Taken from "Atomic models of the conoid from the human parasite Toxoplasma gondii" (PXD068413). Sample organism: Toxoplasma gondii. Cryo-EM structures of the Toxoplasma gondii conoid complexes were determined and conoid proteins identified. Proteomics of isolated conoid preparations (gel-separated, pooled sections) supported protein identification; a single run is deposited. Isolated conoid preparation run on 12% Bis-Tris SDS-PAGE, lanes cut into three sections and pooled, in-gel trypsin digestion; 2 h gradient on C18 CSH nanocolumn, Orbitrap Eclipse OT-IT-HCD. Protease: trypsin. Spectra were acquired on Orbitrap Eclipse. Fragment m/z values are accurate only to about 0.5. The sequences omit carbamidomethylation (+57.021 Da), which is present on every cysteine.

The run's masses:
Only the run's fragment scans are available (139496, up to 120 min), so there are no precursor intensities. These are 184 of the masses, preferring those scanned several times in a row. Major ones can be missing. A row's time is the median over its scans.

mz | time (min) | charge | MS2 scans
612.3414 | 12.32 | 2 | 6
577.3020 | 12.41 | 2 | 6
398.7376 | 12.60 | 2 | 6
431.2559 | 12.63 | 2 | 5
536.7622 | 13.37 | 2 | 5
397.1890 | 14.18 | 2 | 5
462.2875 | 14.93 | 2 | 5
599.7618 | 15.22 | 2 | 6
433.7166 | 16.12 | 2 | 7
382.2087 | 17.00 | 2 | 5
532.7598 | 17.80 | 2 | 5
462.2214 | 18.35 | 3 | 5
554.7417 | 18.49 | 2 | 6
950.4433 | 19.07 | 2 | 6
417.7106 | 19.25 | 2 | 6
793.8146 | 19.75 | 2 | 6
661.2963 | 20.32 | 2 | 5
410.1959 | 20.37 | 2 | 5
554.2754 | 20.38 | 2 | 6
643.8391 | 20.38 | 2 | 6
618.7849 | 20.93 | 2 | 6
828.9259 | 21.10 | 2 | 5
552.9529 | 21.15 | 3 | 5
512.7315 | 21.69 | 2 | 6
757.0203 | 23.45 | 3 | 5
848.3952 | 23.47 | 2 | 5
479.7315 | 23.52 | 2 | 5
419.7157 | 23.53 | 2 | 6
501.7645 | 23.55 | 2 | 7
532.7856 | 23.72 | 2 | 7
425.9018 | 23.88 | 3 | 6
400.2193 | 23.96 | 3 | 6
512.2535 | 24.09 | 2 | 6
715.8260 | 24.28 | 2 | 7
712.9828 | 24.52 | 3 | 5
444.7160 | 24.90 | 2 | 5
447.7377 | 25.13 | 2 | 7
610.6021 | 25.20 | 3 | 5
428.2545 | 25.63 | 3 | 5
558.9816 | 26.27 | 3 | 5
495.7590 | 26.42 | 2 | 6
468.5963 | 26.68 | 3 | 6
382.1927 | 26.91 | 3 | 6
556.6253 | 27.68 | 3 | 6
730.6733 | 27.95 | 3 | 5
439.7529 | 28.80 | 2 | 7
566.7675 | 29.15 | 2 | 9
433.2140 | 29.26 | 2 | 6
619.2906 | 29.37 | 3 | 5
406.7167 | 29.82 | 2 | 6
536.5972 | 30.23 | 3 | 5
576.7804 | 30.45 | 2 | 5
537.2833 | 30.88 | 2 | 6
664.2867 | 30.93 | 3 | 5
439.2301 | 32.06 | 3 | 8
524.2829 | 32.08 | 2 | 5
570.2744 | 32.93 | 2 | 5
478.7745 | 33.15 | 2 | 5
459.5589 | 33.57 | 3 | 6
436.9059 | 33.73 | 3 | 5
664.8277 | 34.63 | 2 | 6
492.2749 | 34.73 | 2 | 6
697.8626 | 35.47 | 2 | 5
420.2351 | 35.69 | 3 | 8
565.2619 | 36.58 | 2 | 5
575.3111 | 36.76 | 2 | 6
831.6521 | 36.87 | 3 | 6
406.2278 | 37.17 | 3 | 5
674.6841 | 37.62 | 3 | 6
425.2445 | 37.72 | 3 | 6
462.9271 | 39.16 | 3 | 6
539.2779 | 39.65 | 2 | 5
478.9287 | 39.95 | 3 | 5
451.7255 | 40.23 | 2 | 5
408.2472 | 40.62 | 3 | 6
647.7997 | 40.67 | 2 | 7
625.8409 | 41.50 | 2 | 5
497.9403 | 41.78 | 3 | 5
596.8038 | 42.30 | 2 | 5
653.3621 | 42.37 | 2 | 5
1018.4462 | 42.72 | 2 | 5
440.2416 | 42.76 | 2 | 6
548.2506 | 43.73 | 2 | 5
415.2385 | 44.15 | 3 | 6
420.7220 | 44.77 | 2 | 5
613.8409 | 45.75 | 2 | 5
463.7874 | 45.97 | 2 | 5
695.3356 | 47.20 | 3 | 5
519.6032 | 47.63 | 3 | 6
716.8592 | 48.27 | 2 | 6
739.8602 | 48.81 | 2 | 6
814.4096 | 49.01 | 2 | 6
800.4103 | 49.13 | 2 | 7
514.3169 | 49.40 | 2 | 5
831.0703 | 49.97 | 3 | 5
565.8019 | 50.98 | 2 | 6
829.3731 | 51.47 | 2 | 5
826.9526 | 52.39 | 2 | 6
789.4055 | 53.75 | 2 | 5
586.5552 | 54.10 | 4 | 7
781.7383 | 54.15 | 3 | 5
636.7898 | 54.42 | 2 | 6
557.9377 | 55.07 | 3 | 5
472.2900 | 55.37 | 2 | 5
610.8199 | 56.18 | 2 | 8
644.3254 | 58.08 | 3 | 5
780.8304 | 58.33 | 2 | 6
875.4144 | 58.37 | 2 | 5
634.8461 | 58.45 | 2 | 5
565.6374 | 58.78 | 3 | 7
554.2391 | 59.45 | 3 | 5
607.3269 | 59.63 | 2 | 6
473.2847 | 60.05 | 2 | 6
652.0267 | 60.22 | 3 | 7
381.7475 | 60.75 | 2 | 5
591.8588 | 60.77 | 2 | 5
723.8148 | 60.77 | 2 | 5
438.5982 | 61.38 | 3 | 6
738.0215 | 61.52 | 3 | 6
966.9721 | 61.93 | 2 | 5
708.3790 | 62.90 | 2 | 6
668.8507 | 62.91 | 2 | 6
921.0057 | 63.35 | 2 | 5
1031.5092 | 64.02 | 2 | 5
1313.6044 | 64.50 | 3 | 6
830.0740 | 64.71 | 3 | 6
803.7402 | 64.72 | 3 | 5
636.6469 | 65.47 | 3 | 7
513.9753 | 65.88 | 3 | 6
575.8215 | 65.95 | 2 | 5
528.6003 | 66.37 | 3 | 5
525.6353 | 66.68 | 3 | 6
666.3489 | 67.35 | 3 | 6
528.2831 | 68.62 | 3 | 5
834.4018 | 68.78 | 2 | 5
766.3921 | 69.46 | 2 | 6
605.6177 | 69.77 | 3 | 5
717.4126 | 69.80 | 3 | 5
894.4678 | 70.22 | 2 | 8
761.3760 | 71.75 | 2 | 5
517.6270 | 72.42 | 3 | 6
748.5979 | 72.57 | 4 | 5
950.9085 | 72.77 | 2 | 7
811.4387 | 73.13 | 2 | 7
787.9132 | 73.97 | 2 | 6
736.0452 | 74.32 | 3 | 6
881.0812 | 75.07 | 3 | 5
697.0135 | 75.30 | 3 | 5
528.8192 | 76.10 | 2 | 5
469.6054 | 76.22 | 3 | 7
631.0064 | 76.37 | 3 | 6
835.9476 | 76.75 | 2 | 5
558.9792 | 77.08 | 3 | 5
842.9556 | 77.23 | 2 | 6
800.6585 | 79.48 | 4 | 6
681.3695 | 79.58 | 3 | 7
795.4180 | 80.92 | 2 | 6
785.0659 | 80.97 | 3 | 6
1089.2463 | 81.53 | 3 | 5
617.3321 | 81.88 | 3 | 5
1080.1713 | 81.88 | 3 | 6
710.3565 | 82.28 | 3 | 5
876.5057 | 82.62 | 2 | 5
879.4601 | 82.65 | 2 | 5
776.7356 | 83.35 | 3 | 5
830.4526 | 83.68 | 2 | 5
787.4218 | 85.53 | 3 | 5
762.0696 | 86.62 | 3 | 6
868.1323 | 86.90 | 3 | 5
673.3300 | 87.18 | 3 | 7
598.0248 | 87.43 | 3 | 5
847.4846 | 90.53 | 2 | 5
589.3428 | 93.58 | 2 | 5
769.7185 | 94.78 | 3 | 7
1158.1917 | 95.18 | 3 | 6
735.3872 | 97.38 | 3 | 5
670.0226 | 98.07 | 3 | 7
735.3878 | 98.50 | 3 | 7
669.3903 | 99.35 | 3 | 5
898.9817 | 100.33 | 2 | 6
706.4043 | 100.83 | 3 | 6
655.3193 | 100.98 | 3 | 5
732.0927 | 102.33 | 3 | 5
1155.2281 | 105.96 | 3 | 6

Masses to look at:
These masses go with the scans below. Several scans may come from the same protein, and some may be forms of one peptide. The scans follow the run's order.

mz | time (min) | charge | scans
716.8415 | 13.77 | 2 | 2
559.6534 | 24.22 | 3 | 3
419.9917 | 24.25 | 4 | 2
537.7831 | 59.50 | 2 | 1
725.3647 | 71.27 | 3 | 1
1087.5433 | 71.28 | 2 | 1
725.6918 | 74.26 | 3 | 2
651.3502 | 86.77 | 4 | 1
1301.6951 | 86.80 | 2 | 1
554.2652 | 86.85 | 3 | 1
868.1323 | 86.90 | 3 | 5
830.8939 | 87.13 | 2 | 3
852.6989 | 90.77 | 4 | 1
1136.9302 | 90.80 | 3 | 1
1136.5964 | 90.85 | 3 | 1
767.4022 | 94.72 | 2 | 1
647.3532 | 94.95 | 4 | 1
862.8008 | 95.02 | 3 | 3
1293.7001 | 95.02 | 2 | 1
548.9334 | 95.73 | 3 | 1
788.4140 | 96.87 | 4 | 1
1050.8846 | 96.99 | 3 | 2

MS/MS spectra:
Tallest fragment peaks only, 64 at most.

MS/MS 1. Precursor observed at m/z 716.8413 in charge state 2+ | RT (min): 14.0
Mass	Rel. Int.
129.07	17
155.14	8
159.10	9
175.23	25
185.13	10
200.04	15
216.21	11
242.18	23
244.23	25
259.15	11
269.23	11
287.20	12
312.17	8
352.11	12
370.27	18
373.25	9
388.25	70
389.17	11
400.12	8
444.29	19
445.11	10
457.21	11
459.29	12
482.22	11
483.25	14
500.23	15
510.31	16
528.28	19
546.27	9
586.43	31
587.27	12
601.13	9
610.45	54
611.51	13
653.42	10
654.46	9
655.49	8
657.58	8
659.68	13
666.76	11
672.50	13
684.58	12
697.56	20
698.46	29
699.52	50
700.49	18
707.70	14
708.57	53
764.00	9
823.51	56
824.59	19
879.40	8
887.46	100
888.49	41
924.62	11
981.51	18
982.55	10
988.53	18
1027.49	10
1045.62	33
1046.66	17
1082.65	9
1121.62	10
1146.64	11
Fragment annotation:
586.43	y6
887.46	y9
444.29	y9^2
988.53	y10
1045.62	y11
1146.64	y12
129.07	b2
200.04	b3
287.20	b4
546.27	b7
216.21	y2-H2O
269.23	b4-H2O
528.28	b7-H2O
1027.49	b12-H2O
259.15	a4
370.27	b5-H2O or y4-H2O
388.25	y4 or b5
587.27	y6 isotope
888.49	y9 isotope
1046.66	y11 isotope
Putative peptide: AGASTGTPGM(+15.99)PTPGSK, 0.99

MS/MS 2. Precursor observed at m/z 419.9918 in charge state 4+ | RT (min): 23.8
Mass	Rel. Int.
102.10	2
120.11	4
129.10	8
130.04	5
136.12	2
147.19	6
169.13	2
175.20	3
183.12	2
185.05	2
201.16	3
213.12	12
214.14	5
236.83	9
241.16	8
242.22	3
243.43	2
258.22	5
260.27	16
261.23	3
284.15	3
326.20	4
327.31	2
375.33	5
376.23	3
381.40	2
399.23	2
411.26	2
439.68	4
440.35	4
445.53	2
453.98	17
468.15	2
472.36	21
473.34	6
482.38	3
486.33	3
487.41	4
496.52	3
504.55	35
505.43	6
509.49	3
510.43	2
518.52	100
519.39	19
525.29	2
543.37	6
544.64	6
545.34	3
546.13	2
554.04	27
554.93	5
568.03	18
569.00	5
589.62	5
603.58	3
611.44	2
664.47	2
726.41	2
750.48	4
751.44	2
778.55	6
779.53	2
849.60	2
Fragment annotation:
147.19	y1
260.27	y2
375.33	y3
472.36	y4
236.83	y4^2
543.37	y5
258.22	b2
778.55	b7
849.60	b8
453.98	b9^2
518.52	b10^2
603.58	b12^2
129.10	y1-H2O
241.16	b2-NH3
568.03	b11^2 or y11-H2O^2
473.34	y4 isotope
Putative peptide: TRPIGRPAGEVAPDLK, 0.99

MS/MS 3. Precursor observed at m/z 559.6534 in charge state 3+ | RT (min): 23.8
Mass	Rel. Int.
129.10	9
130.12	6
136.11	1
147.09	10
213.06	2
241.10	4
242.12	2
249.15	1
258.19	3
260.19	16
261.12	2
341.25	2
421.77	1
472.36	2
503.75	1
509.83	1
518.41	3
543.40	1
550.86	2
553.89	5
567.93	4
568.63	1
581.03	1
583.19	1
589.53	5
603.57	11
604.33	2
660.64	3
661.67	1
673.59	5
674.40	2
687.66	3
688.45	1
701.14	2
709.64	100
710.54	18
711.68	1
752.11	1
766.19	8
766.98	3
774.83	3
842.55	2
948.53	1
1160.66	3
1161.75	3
Same neutral mass as scan 2, at another charge and at about the same time. Recurring here: that scan's b2, b10^2, b12^2, y1, y2 and y4.
Fragment annotation:
147.09	y1
260.19	y2
472.36	y4
258.19	b2
341.25	b6^2
518.41	b10^2
603.57	b12^2
709.64	b14^2
766.19	b15^2
129.10	y1-H2O
241.10	b2-NH3
553.89	prec-H2O^3
Putative peptide: TRPIGRPAGEVAPDLK, 0.99

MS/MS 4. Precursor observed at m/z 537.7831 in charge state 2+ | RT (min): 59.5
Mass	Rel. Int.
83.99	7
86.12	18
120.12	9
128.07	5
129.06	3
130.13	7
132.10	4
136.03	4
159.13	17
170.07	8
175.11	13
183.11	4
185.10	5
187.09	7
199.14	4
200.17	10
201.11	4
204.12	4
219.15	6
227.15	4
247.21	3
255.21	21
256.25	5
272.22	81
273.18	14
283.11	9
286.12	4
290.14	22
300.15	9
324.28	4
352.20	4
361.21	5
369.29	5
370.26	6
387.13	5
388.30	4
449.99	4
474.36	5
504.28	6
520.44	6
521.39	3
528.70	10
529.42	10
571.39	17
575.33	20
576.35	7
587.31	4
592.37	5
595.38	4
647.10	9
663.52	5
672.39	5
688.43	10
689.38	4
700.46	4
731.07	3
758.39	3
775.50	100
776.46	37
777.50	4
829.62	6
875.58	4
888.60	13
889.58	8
Fragment annotation:
175.11	y1
290.14	y2
504.28	y4
575.33	y5
688.43	y6
775.50	y7
888.60	y8
300.15	b2
571.39	b5
758.39	y7-NH3
369.29	b3-H2O
272.22	a2
528.70	prec-H2O^2
86.12	L/I immonium
576.35	y5 isotope
689.38	y6 isotope
776.46	y7 isotope
889.58	y8 isotope
Putative peptide: WISIAVDDR, 0.99

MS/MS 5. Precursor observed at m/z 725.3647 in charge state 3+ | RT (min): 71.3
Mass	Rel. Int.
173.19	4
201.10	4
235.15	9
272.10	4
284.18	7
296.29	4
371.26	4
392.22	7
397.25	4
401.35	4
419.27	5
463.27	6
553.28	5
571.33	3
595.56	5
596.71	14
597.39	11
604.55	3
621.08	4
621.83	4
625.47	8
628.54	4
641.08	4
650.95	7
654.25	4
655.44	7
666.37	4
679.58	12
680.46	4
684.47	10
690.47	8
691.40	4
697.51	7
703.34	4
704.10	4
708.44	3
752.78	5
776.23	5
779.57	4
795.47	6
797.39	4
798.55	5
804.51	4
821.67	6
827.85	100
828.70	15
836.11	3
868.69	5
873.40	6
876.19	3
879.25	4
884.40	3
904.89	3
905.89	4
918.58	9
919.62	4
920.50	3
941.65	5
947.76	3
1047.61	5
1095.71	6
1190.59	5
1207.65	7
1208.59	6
Fragment annotation:
392.22	y4
463.27	y5
690.47	y8
804.51	y9
918.58	y10
1047.61	y11
1207.65	y12
604.55	y12^2
401.35	b4
684.47	b7
868.69	b9
296.29	b3-H2O
779.57	b8-H2O
173.19	a2
691.40	y8 isotope
919.62	y10 isotope
1208.59	y12 isotope
Putative peptide: ISLSPADIAVCENNGGIASSAK, 0.99

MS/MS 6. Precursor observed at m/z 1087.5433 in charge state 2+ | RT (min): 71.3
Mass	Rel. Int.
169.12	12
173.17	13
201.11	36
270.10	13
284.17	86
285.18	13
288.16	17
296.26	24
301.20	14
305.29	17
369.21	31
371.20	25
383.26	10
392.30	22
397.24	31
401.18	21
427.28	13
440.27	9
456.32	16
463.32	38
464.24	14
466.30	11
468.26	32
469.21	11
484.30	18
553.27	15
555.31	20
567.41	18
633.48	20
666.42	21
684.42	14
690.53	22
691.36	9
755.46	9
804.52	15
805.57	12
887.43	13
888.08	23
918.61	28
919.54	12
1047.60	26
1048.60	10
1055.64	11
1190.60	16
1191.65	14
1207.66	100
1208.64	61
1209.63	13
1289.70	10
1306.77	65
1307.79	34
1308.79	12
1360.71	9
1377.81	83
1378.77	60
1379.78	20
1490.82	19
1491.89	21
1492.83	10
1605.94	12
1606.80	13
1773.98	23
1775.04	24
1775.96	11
The same neutral mass as scan 5, in a different charge state and at about the same time. Shared peaks include that scan's b7, y4, y5, y8, y9, y10, y11 and y12.
Fragment annotation:
305.29	y3
392.30	y4
463.32	y5
633.48	y7
690.53	y8
804.52	y9
918.61	y10
1047.60	y11
1207.66	y12
1306.77	y13
1377.81	y14
1490.82	y15
1605.94	y16
1773.98	y18
201.11	b2
684.42	b7
1190.60	y12-NH3
1289.70	y13-NH3
1360.71	y14-NH3
296.26	b3-H2O
383.26	b4-H2O
666.42	b7-H2O
173.17	a2
464.24	y5 isotope
691.36	y8 isotope
919.54	y10 isotope
1048.60	y11 isotope
1191.65	y12-NH3 isotope
1208.64	y12 isotope
1307.79	y13 isotope
1378.77	y14 isotope
1491.89	y15 isotope
1606.80	y16 isotope
1775.04	y18 isotope
Putative peptide: ISLSPADIAVCENNGGIASSAK, 0.99

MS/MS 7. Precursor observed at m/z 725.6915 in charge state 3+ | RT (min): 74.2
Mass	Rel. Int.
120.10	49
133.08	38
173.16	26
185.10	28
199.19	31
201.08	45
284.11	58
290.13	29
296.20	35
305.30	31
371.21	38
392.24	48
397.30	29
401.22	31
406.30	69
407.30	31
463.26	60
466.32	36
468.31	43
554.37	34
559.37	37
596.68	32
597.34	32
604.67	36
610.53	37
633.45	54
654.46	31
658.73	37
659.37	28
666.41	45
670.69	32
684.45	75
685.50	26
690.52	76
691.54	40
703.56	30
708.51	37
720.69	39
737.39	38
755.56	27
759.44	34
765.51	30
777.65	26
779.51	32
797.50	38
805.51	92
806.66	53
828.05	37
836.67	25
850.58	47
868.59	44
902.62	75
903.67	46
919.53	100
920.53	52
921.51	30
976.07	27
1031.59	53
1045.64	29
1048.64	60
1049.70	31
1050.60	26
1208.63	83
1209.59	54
Relative to scan 5, the neutral mass is about 0.98 Da heavier. Shared peaks include that scan's b7, b9, y4, y5 and y8.
Fragment annotation:
305.30	y3
392.24	y4
463.26	y5
633.45	y7
690.52	y8
805.51	y9
919.53	y10
1048.64	y11
1208.63	y12
654.46	y13^2
1031.59	y21^2
684.45	b7
797.50	b8
868.59	b9
666.41	b7-H2O
779.51	b8-H2O
850.58	b9-H2O
173.16	a2
685.50	b7 isotope
691.54	y8 isotope
806.66	y9 isotope
920.53	y10 isotope
1049.70	y11 isotope
1209.59	y12 isotope
Putative peptide: ISLSPADIAVCENN(+0.98)GGIASSAK, 0.95

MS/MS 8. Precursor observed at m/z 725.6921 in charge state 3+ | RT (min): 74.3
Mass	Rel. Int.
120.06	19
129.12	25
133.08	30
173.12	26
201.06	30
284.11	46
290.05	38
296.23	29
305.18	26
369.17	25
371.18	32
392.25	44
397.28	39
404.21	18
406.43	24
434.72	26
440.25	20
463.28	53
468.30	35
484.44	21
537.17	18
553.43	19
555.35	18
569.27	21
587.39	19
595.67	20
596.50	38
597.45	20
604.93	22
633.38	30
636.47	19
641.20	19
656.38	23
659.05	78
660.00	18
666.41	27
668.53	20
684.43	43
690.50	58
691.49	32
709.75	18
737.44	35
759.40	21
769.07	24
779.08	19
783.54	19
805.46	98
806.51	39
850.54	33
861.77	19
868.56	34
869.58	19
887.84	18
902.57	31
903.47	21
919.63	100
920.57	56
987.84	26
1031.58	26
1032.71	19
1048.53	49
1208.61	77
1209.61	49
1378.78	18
Same precursor as scan 7 and at about the same time. Shared peaks include that scan's y5, y7, y8, y9, y10, y11, y12 and y21^2.
Fragment annotation:
305.18	y3
392.25	y4
463.28	y5
633.38	y7
690.50	y8
805.46	y9
919.63	y10
1048.53	y11
1208.61	y12
604.93	y12^2
1378.78	y14
887.84	y18^2
987.84	y20^2
1031.58	y21^2
569.27	b6
684.43	b7
868.56	b9
484.44	b10^2
129.12	y1-H2O
296.23	b3-H2O
666.41	b7-H2O
850.54	b9-H2O
555.35	b11-H2O^2
173.12	a2
656.38	a7
691.49	y8 isotope
806.51	y9 isotope
869.58	b9 isotope
920.57	y10 isotope
1209.61	y12 isotope
Putative peptide: ISLSPADIAVCENN(+0.98)GGIASSAK, 0.95

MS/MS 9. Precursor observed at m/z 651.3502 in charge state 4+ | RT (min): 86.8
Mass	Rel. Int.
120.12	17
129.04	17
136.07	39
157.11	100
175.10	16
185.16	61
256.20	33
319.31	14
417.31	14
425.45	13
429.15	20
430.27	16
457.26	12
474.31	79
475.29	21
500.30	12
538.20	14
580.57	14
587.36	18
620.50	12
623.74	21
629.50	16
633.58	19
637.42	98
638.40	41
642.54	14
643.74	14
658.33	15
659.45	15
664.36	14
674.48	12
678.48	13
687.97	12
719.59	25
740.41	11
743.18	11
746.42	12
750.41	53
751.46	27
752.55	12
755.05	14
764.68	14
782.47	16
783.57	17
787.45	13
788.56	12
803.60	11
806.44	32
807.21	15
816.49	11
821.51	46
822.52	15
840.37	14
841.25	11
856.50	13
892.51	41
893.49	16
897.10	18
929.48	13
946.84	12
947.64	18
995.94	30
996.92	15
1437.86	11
Fragment annotation:
175.10	y1
417.31	y3
474.31	y4
637.42	y5
319.31	y5^2
750.41	y6
821.51	y7
892.51	y8
620.50	y11^2
1437.86	y13
719.59	y13^2
783.57	y14^2
840.37	y15^2
995.94	y18^2
664.36	y18^3
185.16	b2
256.20	b3
457.26	y4-NH3
782.47	b15-H2O^2
157.11	a2 or y1-H2O
136.07	Y immonium
475.29	y4 isotope
638.40	y5 isotope
751.46	y6 isotope
822.52	y7 isotope
893.49	y8 isotope
Putative peptide: AIALEDPTIIKPTM(+15.99)AEAALYGLER, 0.99

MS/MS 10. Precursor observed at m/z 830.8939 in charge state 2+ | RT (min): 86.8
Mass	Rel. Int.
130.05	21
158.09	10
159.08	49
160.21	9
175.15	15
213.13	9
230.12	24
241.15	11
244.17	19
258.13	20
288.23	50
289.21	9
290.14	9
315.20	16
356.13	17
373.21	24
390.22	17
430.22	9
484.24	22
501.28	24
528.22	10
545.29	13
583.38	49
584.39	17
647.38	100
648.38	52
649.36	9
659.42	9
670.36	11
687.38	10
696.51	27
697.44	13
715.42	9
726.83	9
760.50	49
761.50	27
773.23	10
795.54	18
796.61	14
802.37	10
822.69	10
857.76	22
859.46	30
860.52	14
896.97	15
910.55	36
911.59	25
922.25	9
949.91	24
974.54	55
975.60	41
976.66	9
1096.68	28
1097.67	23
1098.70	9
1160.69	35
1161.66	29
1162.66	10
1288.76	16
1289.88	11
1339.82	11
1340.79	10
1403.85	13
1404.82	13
Fragment annotation:
175.15	y1
288.23	y2
647.38	y5
760.50	y6
859.46	y7
430.22	y7^2
974.54	y8
1160.69	y9
1288.76	y10
1403.85	y11
258.13	b2
373.21	b3
501.28	b4
687.38	b5
802.37	b6
484.24	b4-NH3
670.36	b5-NH3
230.12	a2
659.42	a5
648.38	y5 isotope
761.50	y6 isotope
860.52	y7 isotope
975.60	y8 isotope
1161.66	y9 isotope
1289.88	y10 isotope
1404.82	y11 isotope
Putative peptide: WADQWDVLPM(+15.99)DLR, 0.99

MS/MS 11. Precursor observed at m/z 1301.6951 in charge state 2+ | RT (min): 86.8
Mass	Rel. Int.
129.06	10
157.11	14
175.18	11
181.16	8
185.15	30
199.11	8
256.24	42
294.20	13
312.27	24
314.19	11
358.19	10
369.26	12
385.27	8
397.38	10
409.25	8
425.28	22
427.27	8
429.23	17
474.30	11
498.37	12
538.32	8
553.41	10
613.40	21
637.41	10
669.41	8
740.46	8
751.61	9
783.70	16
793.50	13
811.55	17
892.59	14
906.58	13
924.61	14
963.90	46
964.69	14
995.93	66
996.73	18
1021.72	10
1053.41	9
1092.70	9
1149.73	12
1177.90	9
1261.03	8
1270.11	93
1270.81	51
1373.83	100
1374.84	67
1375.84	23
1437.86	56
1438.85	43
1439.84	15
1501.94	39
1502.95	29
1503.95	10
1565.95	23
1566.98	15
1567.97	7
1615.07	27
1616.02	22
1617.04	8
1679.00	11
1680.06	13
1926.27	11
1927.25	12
Same neutral mass as scan 9, in a different charge state and at about the same time. The peaks in common include scan 9's b2, b3, y1, y4, y5, y8, y13 and y18^2.
Fragment annotation:
175.18	y1
474.30	y4
637.41	y5
892.59	y8
1021.72	y9
1092.70	y10
1437.86	y13
1565.95	y14
1679.00	y15
995.93	y18^2
1053.41	y19^2
185.15	b2
256.24	b3
369.26	b4
498.37	b5
613.40	b6
811.55	b8
924.61	b9
793.50	b8-H2O
906.58	b9-H2O
157.11	a2 or y1-H2O
783.70	y14^2 or a8
1438.85	y13 isotope
1566.98	y14 isotope
1680.06	y15 isotope
Putative peptide: AIALEDPTIIKPTM(+15.99)AEAALYGLER, 0.99

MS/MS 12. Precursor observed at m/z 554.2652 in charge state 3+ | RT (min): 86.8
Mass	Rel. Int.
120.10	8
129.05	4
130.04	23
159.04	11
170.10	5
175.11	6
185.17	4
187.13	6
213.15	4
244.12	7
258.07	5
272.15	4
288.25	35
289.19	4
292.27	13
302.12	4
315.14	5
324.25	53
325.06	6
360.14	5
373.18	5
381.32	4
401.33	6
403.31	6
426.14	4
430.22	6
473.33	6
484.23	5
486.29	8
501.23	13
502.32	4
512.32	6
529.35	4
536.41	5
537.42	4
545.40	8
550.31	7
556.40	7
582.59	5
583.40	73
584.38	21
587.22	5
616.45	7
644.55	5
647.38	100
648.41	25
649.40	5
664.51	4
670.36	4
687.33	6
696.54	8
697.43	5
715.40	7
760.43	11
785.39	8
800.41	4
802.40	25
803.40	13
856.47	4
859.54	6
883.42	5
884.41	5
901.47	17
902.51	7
Same neutral mass as scan 10, in a different charge state and at about the same time. The peaks in common include that scan's b3, b4, b6, y1, y2, y5, y6 and y7.
Fragment annotation:
175.11	y1
288.25	y2
403.31	y3
550.31	y4
647.38	y5
324.25	y5^2
760.43	y6
859.54	y7
258.07	b2
373.18	b3
501.23	b4
802.40	b6
901.47	b7
556.40	b9^2
484.23	b4-NH3
883.42	b7-H2O
159.04	W immonium
502.32	b4 isotope
648.41	y5 isotope
803.40	b6 isotope
902.51	b7 isotope
Putative peptide: WADQWDVLPM(+15.99)DLR, 0.99

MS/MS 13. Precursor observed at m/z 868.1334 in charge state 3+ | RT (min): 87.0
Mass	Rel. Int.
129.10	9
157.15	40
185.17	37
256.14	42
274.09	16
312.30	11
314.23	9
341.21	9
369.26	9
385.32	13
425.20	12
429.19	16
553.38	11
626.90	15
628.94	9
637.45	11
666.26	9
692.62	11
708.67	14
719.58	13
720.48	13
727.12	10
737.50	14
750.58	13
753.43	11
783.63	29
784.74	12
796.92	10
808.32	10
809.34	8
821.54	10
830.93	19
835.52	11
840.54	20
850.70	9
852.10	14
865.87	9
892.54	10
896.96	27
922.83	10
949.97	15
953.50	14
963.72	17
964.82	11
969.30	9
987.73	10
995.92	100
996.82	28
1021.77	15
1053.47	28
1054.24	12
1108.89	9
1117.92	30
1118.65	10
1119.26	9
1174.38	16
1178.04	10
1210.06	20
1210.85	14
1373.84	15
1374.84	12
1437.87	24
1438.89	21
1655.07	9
The same neutral mass as scan 11, at another charge and at about the same time. The peaks in common include scan 11's b3, b4, y5, y8, y9, y13, y18^2 and y19^2.
Fragment annotation:
637.45	y5
750.58	y6
821.54	y7
892.54	y8
1021.77	y9
1437.87	y13
719.58	y13^2
896.96	y16^2
995.92	y18^2
1053.47	y19^2
1117.92	y20^2
1174.38	y21^2
1210.06	y22^2
185.17	b2
256.14	b3
369.26	b4
1108.89	y20-H2O^2
157.15	a2 or y1-H2O
1438.89	y13 isotope
Putative peptide: AIALEDPTIIKPTM(+15.99)AEAALYGLER, 0.99

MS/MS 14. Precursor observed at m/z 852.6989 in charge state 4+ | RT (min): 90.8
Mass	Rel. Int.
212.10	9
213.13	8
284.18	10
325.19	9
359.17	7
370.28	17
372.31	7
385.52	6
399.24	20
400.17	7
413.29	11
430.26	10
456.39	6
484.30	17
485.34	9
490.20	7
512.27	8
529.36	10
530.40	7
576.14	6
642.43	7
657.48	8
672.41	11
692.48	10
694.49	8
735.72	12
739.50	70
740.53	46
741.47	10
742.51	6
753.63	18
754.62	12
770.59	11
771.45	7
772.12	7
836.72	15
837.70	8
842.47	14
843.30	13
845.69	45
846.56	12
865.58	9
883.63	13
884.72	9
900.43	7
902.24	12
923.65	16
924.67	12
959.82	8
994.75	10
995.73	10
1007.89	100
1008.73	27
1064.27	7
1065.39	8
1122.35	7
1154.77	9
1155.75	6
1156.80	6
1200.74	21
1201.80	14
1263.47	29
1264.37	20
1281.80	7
Fragment annotation:
1200.74	y10
902.24	y16^2
1007.89	y18^2
672.41	y18^3
1064.27	y19^2
772.12	y21^3
1263.47	y23^2
657.48	b6
770.59	b7
883.63	b8
1281.80	b12
372.31	y3-NH3
865.58	b8-H2O
753.63	y13^2 or b7-NH3
836.72	y15-H2O^2 or y23-H2O^3
845.69	y7 or y15^2
771.45	b7 isotope
884.72	b8 isotope
1201.80	y10 isotope
Putative peptide: EKIANTLIPDADLPNLPSPHAPEEDLDLTLR, 0.90

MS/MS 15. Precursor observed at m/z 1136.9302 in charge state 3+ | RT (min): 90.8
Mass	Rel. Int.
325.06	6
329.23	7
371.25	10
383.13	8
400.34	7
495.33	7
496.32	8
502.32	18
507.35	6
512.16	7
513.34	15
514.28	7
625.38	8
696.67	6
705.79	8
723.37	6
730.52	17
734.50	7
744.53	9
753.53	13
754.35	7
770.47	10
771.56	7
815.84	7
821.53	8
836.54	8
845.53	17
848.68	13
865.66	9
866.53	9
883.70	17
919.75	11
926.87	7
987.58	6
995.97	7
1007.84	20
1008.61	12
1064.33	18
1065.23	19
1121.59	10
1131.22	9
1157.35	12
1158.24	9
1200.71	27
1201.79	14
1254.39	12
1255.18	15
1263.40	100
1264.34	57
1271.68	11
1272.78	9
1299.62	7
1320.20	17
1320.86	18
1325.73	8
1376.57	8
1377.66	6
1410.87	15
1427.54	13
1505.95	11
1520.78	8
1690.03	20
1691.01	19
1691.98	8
Fragment annotation:
502.32	y4
730.52	y6
1200.71	y10
1271.68	y11
1505.95	y13
1690.03	y15
1007.84	y18^2
1064.33	y19^2
1121.59	y20^2
1157.35	y21^2
1263.40	y23^2
1376.57	y25^2
371.25	b3
329.23	b6^2
770.47	b7
883.70	b8
1254.39	y23-H2O^2
865.66	b8-H2O
866.53	b8-NH3
753.53	b7-NH3 or y13^2
845.53	y7 or y15^2
1201.79	y10 isotope
1272.78	y11 isotope
1691.01	y15 isotope
Putative peptide: EKIANTLIPDADLPNLPSPHAPEEDLDLTLR selected as M+1, 0.90; else EKIANTLIPDADLPN(+0.98)LPSPHAPEEDLDLTLR, 0.05
Deamidation and a 13C precursor both add about 1 Da.

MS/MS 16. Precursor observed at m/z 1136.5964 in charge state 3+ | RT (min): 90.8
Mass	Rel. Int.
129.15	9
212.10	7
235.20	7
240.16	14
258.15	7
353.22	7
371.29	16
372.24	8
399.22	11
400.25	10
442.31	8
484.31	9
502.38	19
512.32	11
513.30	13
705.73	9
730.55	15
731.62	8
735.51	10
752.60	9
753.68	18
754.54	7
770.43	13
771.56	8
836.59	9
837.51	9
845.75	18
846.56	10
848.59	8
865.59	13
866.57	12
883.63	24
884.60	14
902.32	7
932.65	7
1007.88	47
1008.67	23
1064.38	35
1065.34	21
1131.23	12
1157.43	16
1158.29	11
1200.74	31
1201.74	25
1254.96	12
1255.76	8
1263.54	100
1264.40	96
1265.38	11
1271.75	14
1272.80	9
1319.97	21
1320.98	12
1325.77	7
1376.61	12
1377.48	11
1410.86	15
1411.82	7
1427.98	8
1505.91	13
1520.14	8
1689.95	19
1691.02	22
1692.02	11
Same neutral mass as scan 14, at another charge and at about the same time. Shared peaks include scan 14's b7, b8, y10, y16^2, y18^2, y19^2 and y23^2.
Fragment annotation:
502.38	y4
730.55	y6
1200.74	y10
1271.75	y11
1505.91	y13
753.68	y13^2
1689.95	y15
845.75	y15^2
902.32	y16^2
1007.88	y18^2
1064.38	y19^2
1157.43	y21^2
1263.54	y23^2
1319.97	y24^2
1376.61	y25^2
258.15	b2
371.29	b3
770.43	b7
883.63	b8
240.16	b2-H2O
353.22	b3-H2O
752.60	b7-H2O
865.59	b8-H2O
836.59	y15-H2O^2 or y23-H2O^3
731.62	y6 isotope
771.56	b7 isotope
884.60	b8 isotope
1201.74	y10 isotope
1272.80	y11 isotope
Putative peptide: EKIANTLIPDADLPNLPSPHAPEEDLDLTLR, 0.99

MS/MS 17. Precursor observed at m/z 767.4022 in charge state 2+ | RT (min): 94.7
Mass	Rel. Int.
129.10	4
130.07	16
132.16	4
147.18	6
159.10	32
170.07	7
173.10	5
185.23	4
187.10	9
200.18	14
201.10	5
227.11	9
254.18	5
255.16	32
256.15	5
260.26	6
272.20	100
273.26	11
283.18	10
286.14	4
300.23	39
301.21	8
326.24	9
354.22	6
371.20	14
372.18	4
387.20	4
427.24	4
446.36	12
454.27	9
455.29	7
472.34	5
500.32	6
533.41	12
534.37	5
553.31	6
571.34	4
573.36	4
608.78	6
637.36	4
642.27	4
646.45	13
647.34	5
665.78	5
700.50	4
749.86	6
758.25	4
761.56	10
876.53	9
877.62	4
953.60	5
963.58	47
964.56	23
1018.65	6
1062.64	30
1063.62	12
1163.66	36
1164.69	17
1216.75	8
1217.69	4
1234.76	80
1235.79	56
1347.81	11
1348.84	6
Fragment annotation:
147.18	y1
260.26	y2
446.36	y3
533.41	y4
646.45	y5
761.56	y6
876.53	y7
963.58	y8
1062.64	y9
1163.66	y10
1234.76	y11
1347.81	y12
300.23	b2
371.20	b3
472.34	b4
571.34	b5
129.10	y1-H2O
130.07	y1-NH3
573.36	y10-H2O^2
1216.75	y11-H2O
283.18	b2-NH3
354.22	b3-NH3
454.27	b4-H2O
553.31	b5-H2O
272.20	a2
372.18	b3 isotope
534.37	y4 isotope
647.34	y5 isotope
877.62	y7 isotope
964.56	y8 isotope
1063.62	y9 isotope
1164.69	y10 isotope
1235.79	y11 isotope
1348.84	y12 isotope
Putative peptide: WLATVSDDLSWLK, 0.99

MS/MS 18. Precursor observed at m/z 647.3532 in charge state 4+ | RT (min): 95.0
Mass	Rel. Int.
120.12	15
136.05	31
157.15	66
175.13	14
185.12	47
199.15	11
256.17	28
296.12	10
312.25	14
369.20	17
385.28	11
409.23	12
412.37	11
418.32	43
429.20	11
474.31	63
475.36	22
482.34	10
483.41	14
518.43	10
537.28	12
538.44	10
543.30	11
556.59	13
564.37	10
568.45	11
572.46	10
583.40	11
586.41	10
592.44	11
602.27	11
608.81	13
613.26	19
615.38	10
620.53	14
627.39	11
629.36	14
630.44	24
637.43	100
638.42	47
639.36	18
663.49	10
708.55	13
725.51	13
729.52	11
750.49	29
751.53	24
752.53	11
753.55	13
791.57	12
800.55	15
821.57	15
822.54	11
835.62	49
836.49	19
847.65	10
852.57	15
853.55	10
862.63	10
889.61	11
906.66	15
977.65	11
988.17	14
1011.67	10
Relative to scan 9, the neutral mass is about 15.99 Da lighter. Recurring here: that scan's b2, b3, y1, y4, y5, y6 and y7.
Fragment annotation:
175.13	y1
474.31	y4
637.43	y5
750.49	y6
821.57	y7
185.12	b2
256.17	b3
369.20	b4
613.26	b6
583.40	b11^2
157.15	a2 or y1-H2O
136.05	Y immonium
475.36	y4 isotope
638.42	y5 isotope
Putative peptide: AIALEDPTIIKPTMAEAALYGLER, 0.99

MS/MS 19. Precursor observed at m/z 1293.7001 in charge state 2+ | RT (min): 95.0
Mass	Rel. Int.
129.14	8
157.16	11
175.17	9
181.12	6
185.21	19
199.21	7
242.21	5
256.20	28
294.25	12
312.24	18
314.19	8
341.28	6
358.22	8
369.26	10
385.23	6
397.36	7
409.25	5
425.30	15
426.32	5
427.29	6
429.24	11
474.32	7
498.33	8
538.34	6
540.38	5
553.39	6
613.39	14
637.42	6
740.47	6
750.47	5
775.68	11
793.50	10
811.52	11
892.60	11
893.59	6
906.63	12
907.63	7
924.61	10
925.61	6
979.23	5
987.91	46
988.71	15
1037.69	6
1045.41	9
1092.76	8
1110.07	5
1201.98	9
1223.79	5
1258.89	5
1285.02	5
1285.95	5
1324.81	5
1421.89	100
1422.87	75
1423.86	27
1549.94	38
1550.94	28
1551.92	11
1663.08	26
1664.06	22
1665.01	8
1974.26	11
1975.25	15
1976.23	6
The same neutral mass as scan 18, in a different charge state and at about the same time. Shared peaks include that scan's b2, b3, b4, b6, y1, y4, y5 and y6.
Fragment annotation:
175.17	y1
474.32	y4
637.42	y5
750.47	y6
892.60	y8
1092.76	y10
1223.79	y11
1324.81	y12
1421.89	y13
1549.94	y14
775.68	y14^2
1663.08	y15
1974.26	y18
987.91	y18^2
1045.41	y19^2
1201.98	y22^2
185.21	b2
256.20	b3
369.26	b4
498.33	b5
613.39	b6
811.52	b8
924.61	b9
1037.69	b10
793.50	b8-H2O
906.63	b9-H2O
341.28	a4
157.16	a2 or y1-H2O
1285.02	prec-H2O^2
893.59	y8 isotope
907.63	b9-H2O isotope
925.61	b9 isotope
1422.87	y13 isotope
1550.94	y14 isotope
1664.06	y15 isotope
1975.25	y18 isotope
Putative peptide: AIALEDPTIIKPTMAEAALYGLER, 0.99

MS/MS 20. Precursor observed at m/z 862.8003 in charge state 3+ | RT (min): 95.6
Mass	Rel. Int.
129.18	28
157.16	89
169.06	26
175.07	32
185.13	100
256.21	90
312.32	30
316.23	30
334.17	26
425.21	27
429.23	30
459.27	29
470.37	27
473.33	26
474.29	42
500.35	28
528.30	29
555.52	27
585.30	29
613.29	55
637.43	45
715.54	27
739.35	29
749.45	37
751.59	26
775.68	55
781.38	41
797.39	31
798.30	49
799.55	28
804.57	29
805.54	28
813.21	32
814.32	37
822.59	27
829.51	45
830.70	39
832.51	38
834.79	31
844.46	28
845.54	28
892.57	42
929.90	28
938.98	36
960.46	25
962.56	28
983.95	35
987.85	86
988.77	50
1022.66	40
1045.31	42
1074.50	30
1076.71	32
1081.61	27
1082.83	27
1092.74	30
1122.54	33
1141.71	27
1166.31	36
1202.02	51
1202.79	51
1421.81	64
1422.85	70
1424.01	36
The same neutral mass as scan 18, at another charge. The peaks in common include scan 18's b2, b3, b6, y1, y4 and y5.
Fragment annotation:
175.07	y1
474.29	y4
637.43	y5
892.57	y8
1092.74	y10
1421.81	y13
775.68	y14^2
938.98	y17^2
987.85	y18^2
1045.31	y19^2
1166.31	y21^2
1202.02	y22^2
185.13	b2
256.21	b3
613.29	b6
1074.50	y10-H2O
1076.71	b21-H2O^2
470.37	a5
585.30	a6
157.16	a2 or y1-H2O
1422.85	y13 isotope
Putative peptide: AIALEDPTIIKPTMAEAALYGLER, 0.99

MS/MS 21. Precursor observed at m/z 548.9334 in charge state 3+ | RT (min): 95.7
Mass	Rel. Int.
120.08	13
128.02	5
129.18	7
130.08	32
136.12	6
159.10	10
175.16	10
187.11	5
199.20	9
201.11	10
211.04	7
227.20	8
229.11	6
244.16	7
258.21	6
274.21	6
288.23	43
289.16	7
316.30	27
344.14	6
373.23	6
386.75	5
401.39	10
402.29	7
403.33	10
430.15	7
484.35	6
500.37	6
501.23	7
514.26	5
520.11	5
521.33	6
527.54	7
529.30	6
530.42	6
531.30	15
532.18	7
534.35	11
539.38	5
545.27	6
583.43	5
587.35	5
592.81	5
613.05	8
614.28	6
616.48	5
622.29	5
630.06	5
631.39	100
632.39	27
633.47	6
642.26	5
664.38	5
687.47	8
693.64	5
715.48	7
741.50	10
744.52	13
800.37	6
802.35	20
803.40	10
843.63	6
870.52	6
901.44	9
Compared with scan 10, the neutral mass is about 15.99 Da lighter. The peaks in common include scan 10's b2, b3, b4, b5, b6, y1 and y2. Moved by the same mass: scan 10's y5 to 631.39, y6 to 744.52, y7 to 843.63.
Fragment annotation:
175.16	y1
288.23	y2
403.33	y3
534.35	y4
631.39	y5
316.30	y5^2
744.52	y6
843.63	y7
258.21	b2
373.23	b3
501.23	b4
687.47	b5
802.35	b6
901.44	b7
613.05	b10-H2O^2
159.10	W immonium
632.39	y5 isotope
803.40	b6 isotope
Putative peptide: WADQWDVLPMDLR, 0.99

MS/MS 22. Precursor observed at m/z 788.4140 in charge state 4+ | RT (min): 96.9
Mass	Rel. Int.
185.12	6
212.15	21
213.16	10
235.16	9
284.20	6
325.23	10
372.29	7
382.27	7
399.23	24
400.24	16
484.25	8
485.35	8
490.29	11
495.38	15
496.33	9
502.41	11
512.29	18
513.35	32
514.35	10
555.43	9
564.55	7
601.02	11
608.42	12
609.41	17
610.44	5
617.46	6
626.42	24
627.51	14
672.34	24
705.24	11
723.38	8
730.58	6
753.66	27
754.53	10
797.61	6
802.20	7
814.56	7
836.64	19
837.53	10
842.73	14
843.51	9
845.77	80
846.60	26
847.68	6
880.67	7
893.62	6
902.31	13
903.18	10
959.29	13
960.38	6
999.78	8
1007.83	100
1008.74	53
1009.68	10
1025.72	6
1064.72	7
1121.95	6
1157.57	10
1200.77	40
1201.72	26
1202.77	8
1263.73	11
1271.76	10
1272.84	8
Against scan 14, the neutral mass is about 257.14 Da lighter. Recurring here: scan 14's y10, y16^2, y18^2 and y18^3. Moved by the same mass: scan 14's b7 to 513.35 (b5 here), b8 to 626.42 (b6 here).
Fragment annotation:
502.41	y4
617.46	y5
730.58	y6
1200.77	y10
601.02	y10^2
1271.76	y11
753.66	y13^2
845.77	y15^2
902.31	y16^2
959.29	y17^2
1007.83	y18^2
672.34	y18^3
1121.95	y20^2
1157.57	y21^2
842.73	y23^3
185.12	b2
513.35	b5
626.42	b6
723.38	b7
382.27	b4-H2O
495.38	b5-H2O
608.42	b6-H2O
609.41	b6-NH3
814.56	b16-H2O^2
485.35	y4-NH3 or a5
836.64	y15-H2O^2 or y23-H2O^3
514.35	b5 isotope
610.44	b6-NH3 isotope
1201.72	y10 isotope
1272.84	y11 isotope
Putative peptide: IANTLIPDADLPNLPSPHAPEEDLDLTLR, 0.99

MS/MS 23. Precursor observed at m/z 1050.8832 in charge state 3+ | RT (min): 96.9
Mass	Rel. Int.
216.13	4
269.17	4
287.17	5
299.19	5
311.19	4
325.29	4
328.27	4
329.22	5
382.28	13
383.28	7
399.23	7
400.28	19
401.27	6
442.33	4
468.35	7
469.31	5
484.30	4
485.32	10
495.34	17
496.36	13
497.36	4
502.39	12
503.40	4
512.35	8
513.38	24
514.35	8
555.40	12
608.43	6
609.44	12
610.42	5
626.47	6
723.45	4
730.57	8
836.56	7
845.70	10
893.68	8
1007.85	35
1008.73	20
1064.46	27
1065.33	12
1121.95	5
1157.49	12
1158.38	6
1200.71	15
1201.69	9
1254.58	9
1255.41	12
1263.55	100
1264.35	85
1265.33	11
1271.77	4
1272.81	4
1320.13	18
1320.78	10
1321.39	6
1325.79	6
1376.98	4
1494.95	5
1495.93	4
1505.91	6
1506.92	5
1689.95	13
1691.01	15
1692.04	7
The same neutral mass as scan 22, in a different charge state and at about the same time. Recurring here: that scan's b7, y4, y6, y10, y11, y15^2, y18^2 and y21^2.
Fragment annotation:
502.39	y4
730.57	y6
1200.71	y10
1271.77	y11
1505.91	y13
1689.95	y15
845.70	y15^2
1007.85	y18^2
1064.46	y19^2
1157.49	y21^2
1263.55	y23^2
1320.13	y24^2
299.19	b3
400.28	b4
513.38	b5
626.47	b6
723.45	b7
484.30	y4-H2O
382.28	b4-H2O
495.34	b5-H2O
608.43	b6-H2O
609.44	b6-NH3
1320.78	a13
485.32	y4-NH3 or a5
401.27	b4 isotope
503.40	y4 isotope
514.35	b5 isotope
610.42	b6-NH3 isotope
1201.69	y10 isotope
1272.81	y11 isotope
1506.92	y13 isotope
1691.01	y15 isotope
Putative peptide: IANTLIPDADLPNLPSPHAPEEDLDLTLR, 0.99

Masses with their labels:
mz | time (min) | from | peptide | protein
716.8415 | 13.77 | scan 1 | AGASTGTPGM(+15.99)PTPGSK | Uncharacterized protein (A0A7J6KCR2)
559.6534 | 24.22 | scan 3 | TRPIGRPAGEVAPDLK | Uncharacterized protein (A0A7J6KCR2)
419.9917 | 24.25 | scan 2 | TRPIGRPAGEVAPDLK | Uncharacterized protein (A0A7J6KCR2)
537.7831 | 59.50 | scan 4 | WISIAVDDR | Uncharacterized protein (A0A7J6KCR2)
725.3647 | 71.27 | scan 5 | ISLSPADIAVCENNGGIASSAK | Uncharacterized protein (A0A7J6KCR2)
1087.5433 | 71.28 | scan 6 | ISLSPADIAVCENNGGIASSAK | Uncharacterized protein (A0A7J6KCR2)
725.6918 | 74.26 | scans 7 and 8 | ISLSPADIAVCENN(+0.98)GGIASSAK | Uncharacterized protein (A0A7J6KCR2)
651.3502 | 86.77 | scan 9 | AIALEDPTIIKPTM(+15.99)AEAALYGLER | Uncharacterized protein (A0A7J6KCR2)
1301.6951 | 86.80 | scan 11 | AIALEDPTIIKPTM(+15.99)AEAALYGLER | Uncharacterized protein (A0A7J6KCR2)
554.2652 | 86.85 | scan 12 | WADQWDVLPM(+15.99)DLR | Uncharacterized protein (A0A7J6KCR2)
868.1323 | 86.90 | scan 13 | AIALEDPTIIKPTM(+15.99)AEAALYGLER | Uncharacterized protein (A0A7J6KCR2)
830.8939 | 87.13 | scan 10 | WADQWDVLPM(+15.99)DLR | Uncharacterized protein (A0A7J6KCR2)
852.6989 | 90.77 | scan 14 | EKIANTLIPDADLPNLPSPHAPEEDLDLTLR | Uncharacterized protein (A0A7J6KCR2)
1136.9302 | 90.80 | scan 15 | EKIANTLIPDADLPNLPSPHAPEEDLDLTLR selected as M+1 | Uncharacterized protein (A0A7J6KCR2)
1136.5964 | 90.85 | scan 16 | EKIANTLIPDADLPNLPSPHAPEEDLDLTLR | Uncharacterized protein (A0A7J6KCR2)
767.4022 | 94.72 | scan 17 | WLATVSDDLSWLK | Uncharacterized protein (A0A7J6KCR2)
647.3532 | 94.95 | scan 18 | AIALEDPTIIKPTMAEAALYGLER | Uncharacterized protein (A0A7J6KCR2)
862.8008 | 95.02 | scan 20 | AIALEDPTIIKPTMAEAALYGLER | Uncharacterized protein (A0A7J6KCR2)
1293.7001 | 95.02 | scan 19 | AIALEDPTIIKPTMAEAALYGLER | Uncharacterized protein (A0A7J6KCR2)
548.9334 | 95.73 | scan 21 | WADQWDVLPMDLR | Uncharacterized protein (A0A7J6KCR2)
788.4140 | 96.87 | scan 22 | IANTLIPDADLPNLPSPHAPEEDLDLTLR | Uncharacterized protein (A0A7J6KCR2)
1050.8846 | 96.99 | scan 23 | IANTLIPDADLPNLPSPHAPEEDLDLTLR | Uncharacterized protein (A0A7J6KCR2)

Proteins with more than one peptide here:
- Scans 1, 2, 3, 4, 5, 6, 7, 8, 9, 10, 11, 12, 13, 14, 15, 16, 17, 18, 19, 20, 21, 22 and 23: 9 peptides of Uncharacterized protein (TGRH88_015760, A0A7J6KCR2). These scans cover residues 183-233 and 280-372 of its 783 residues.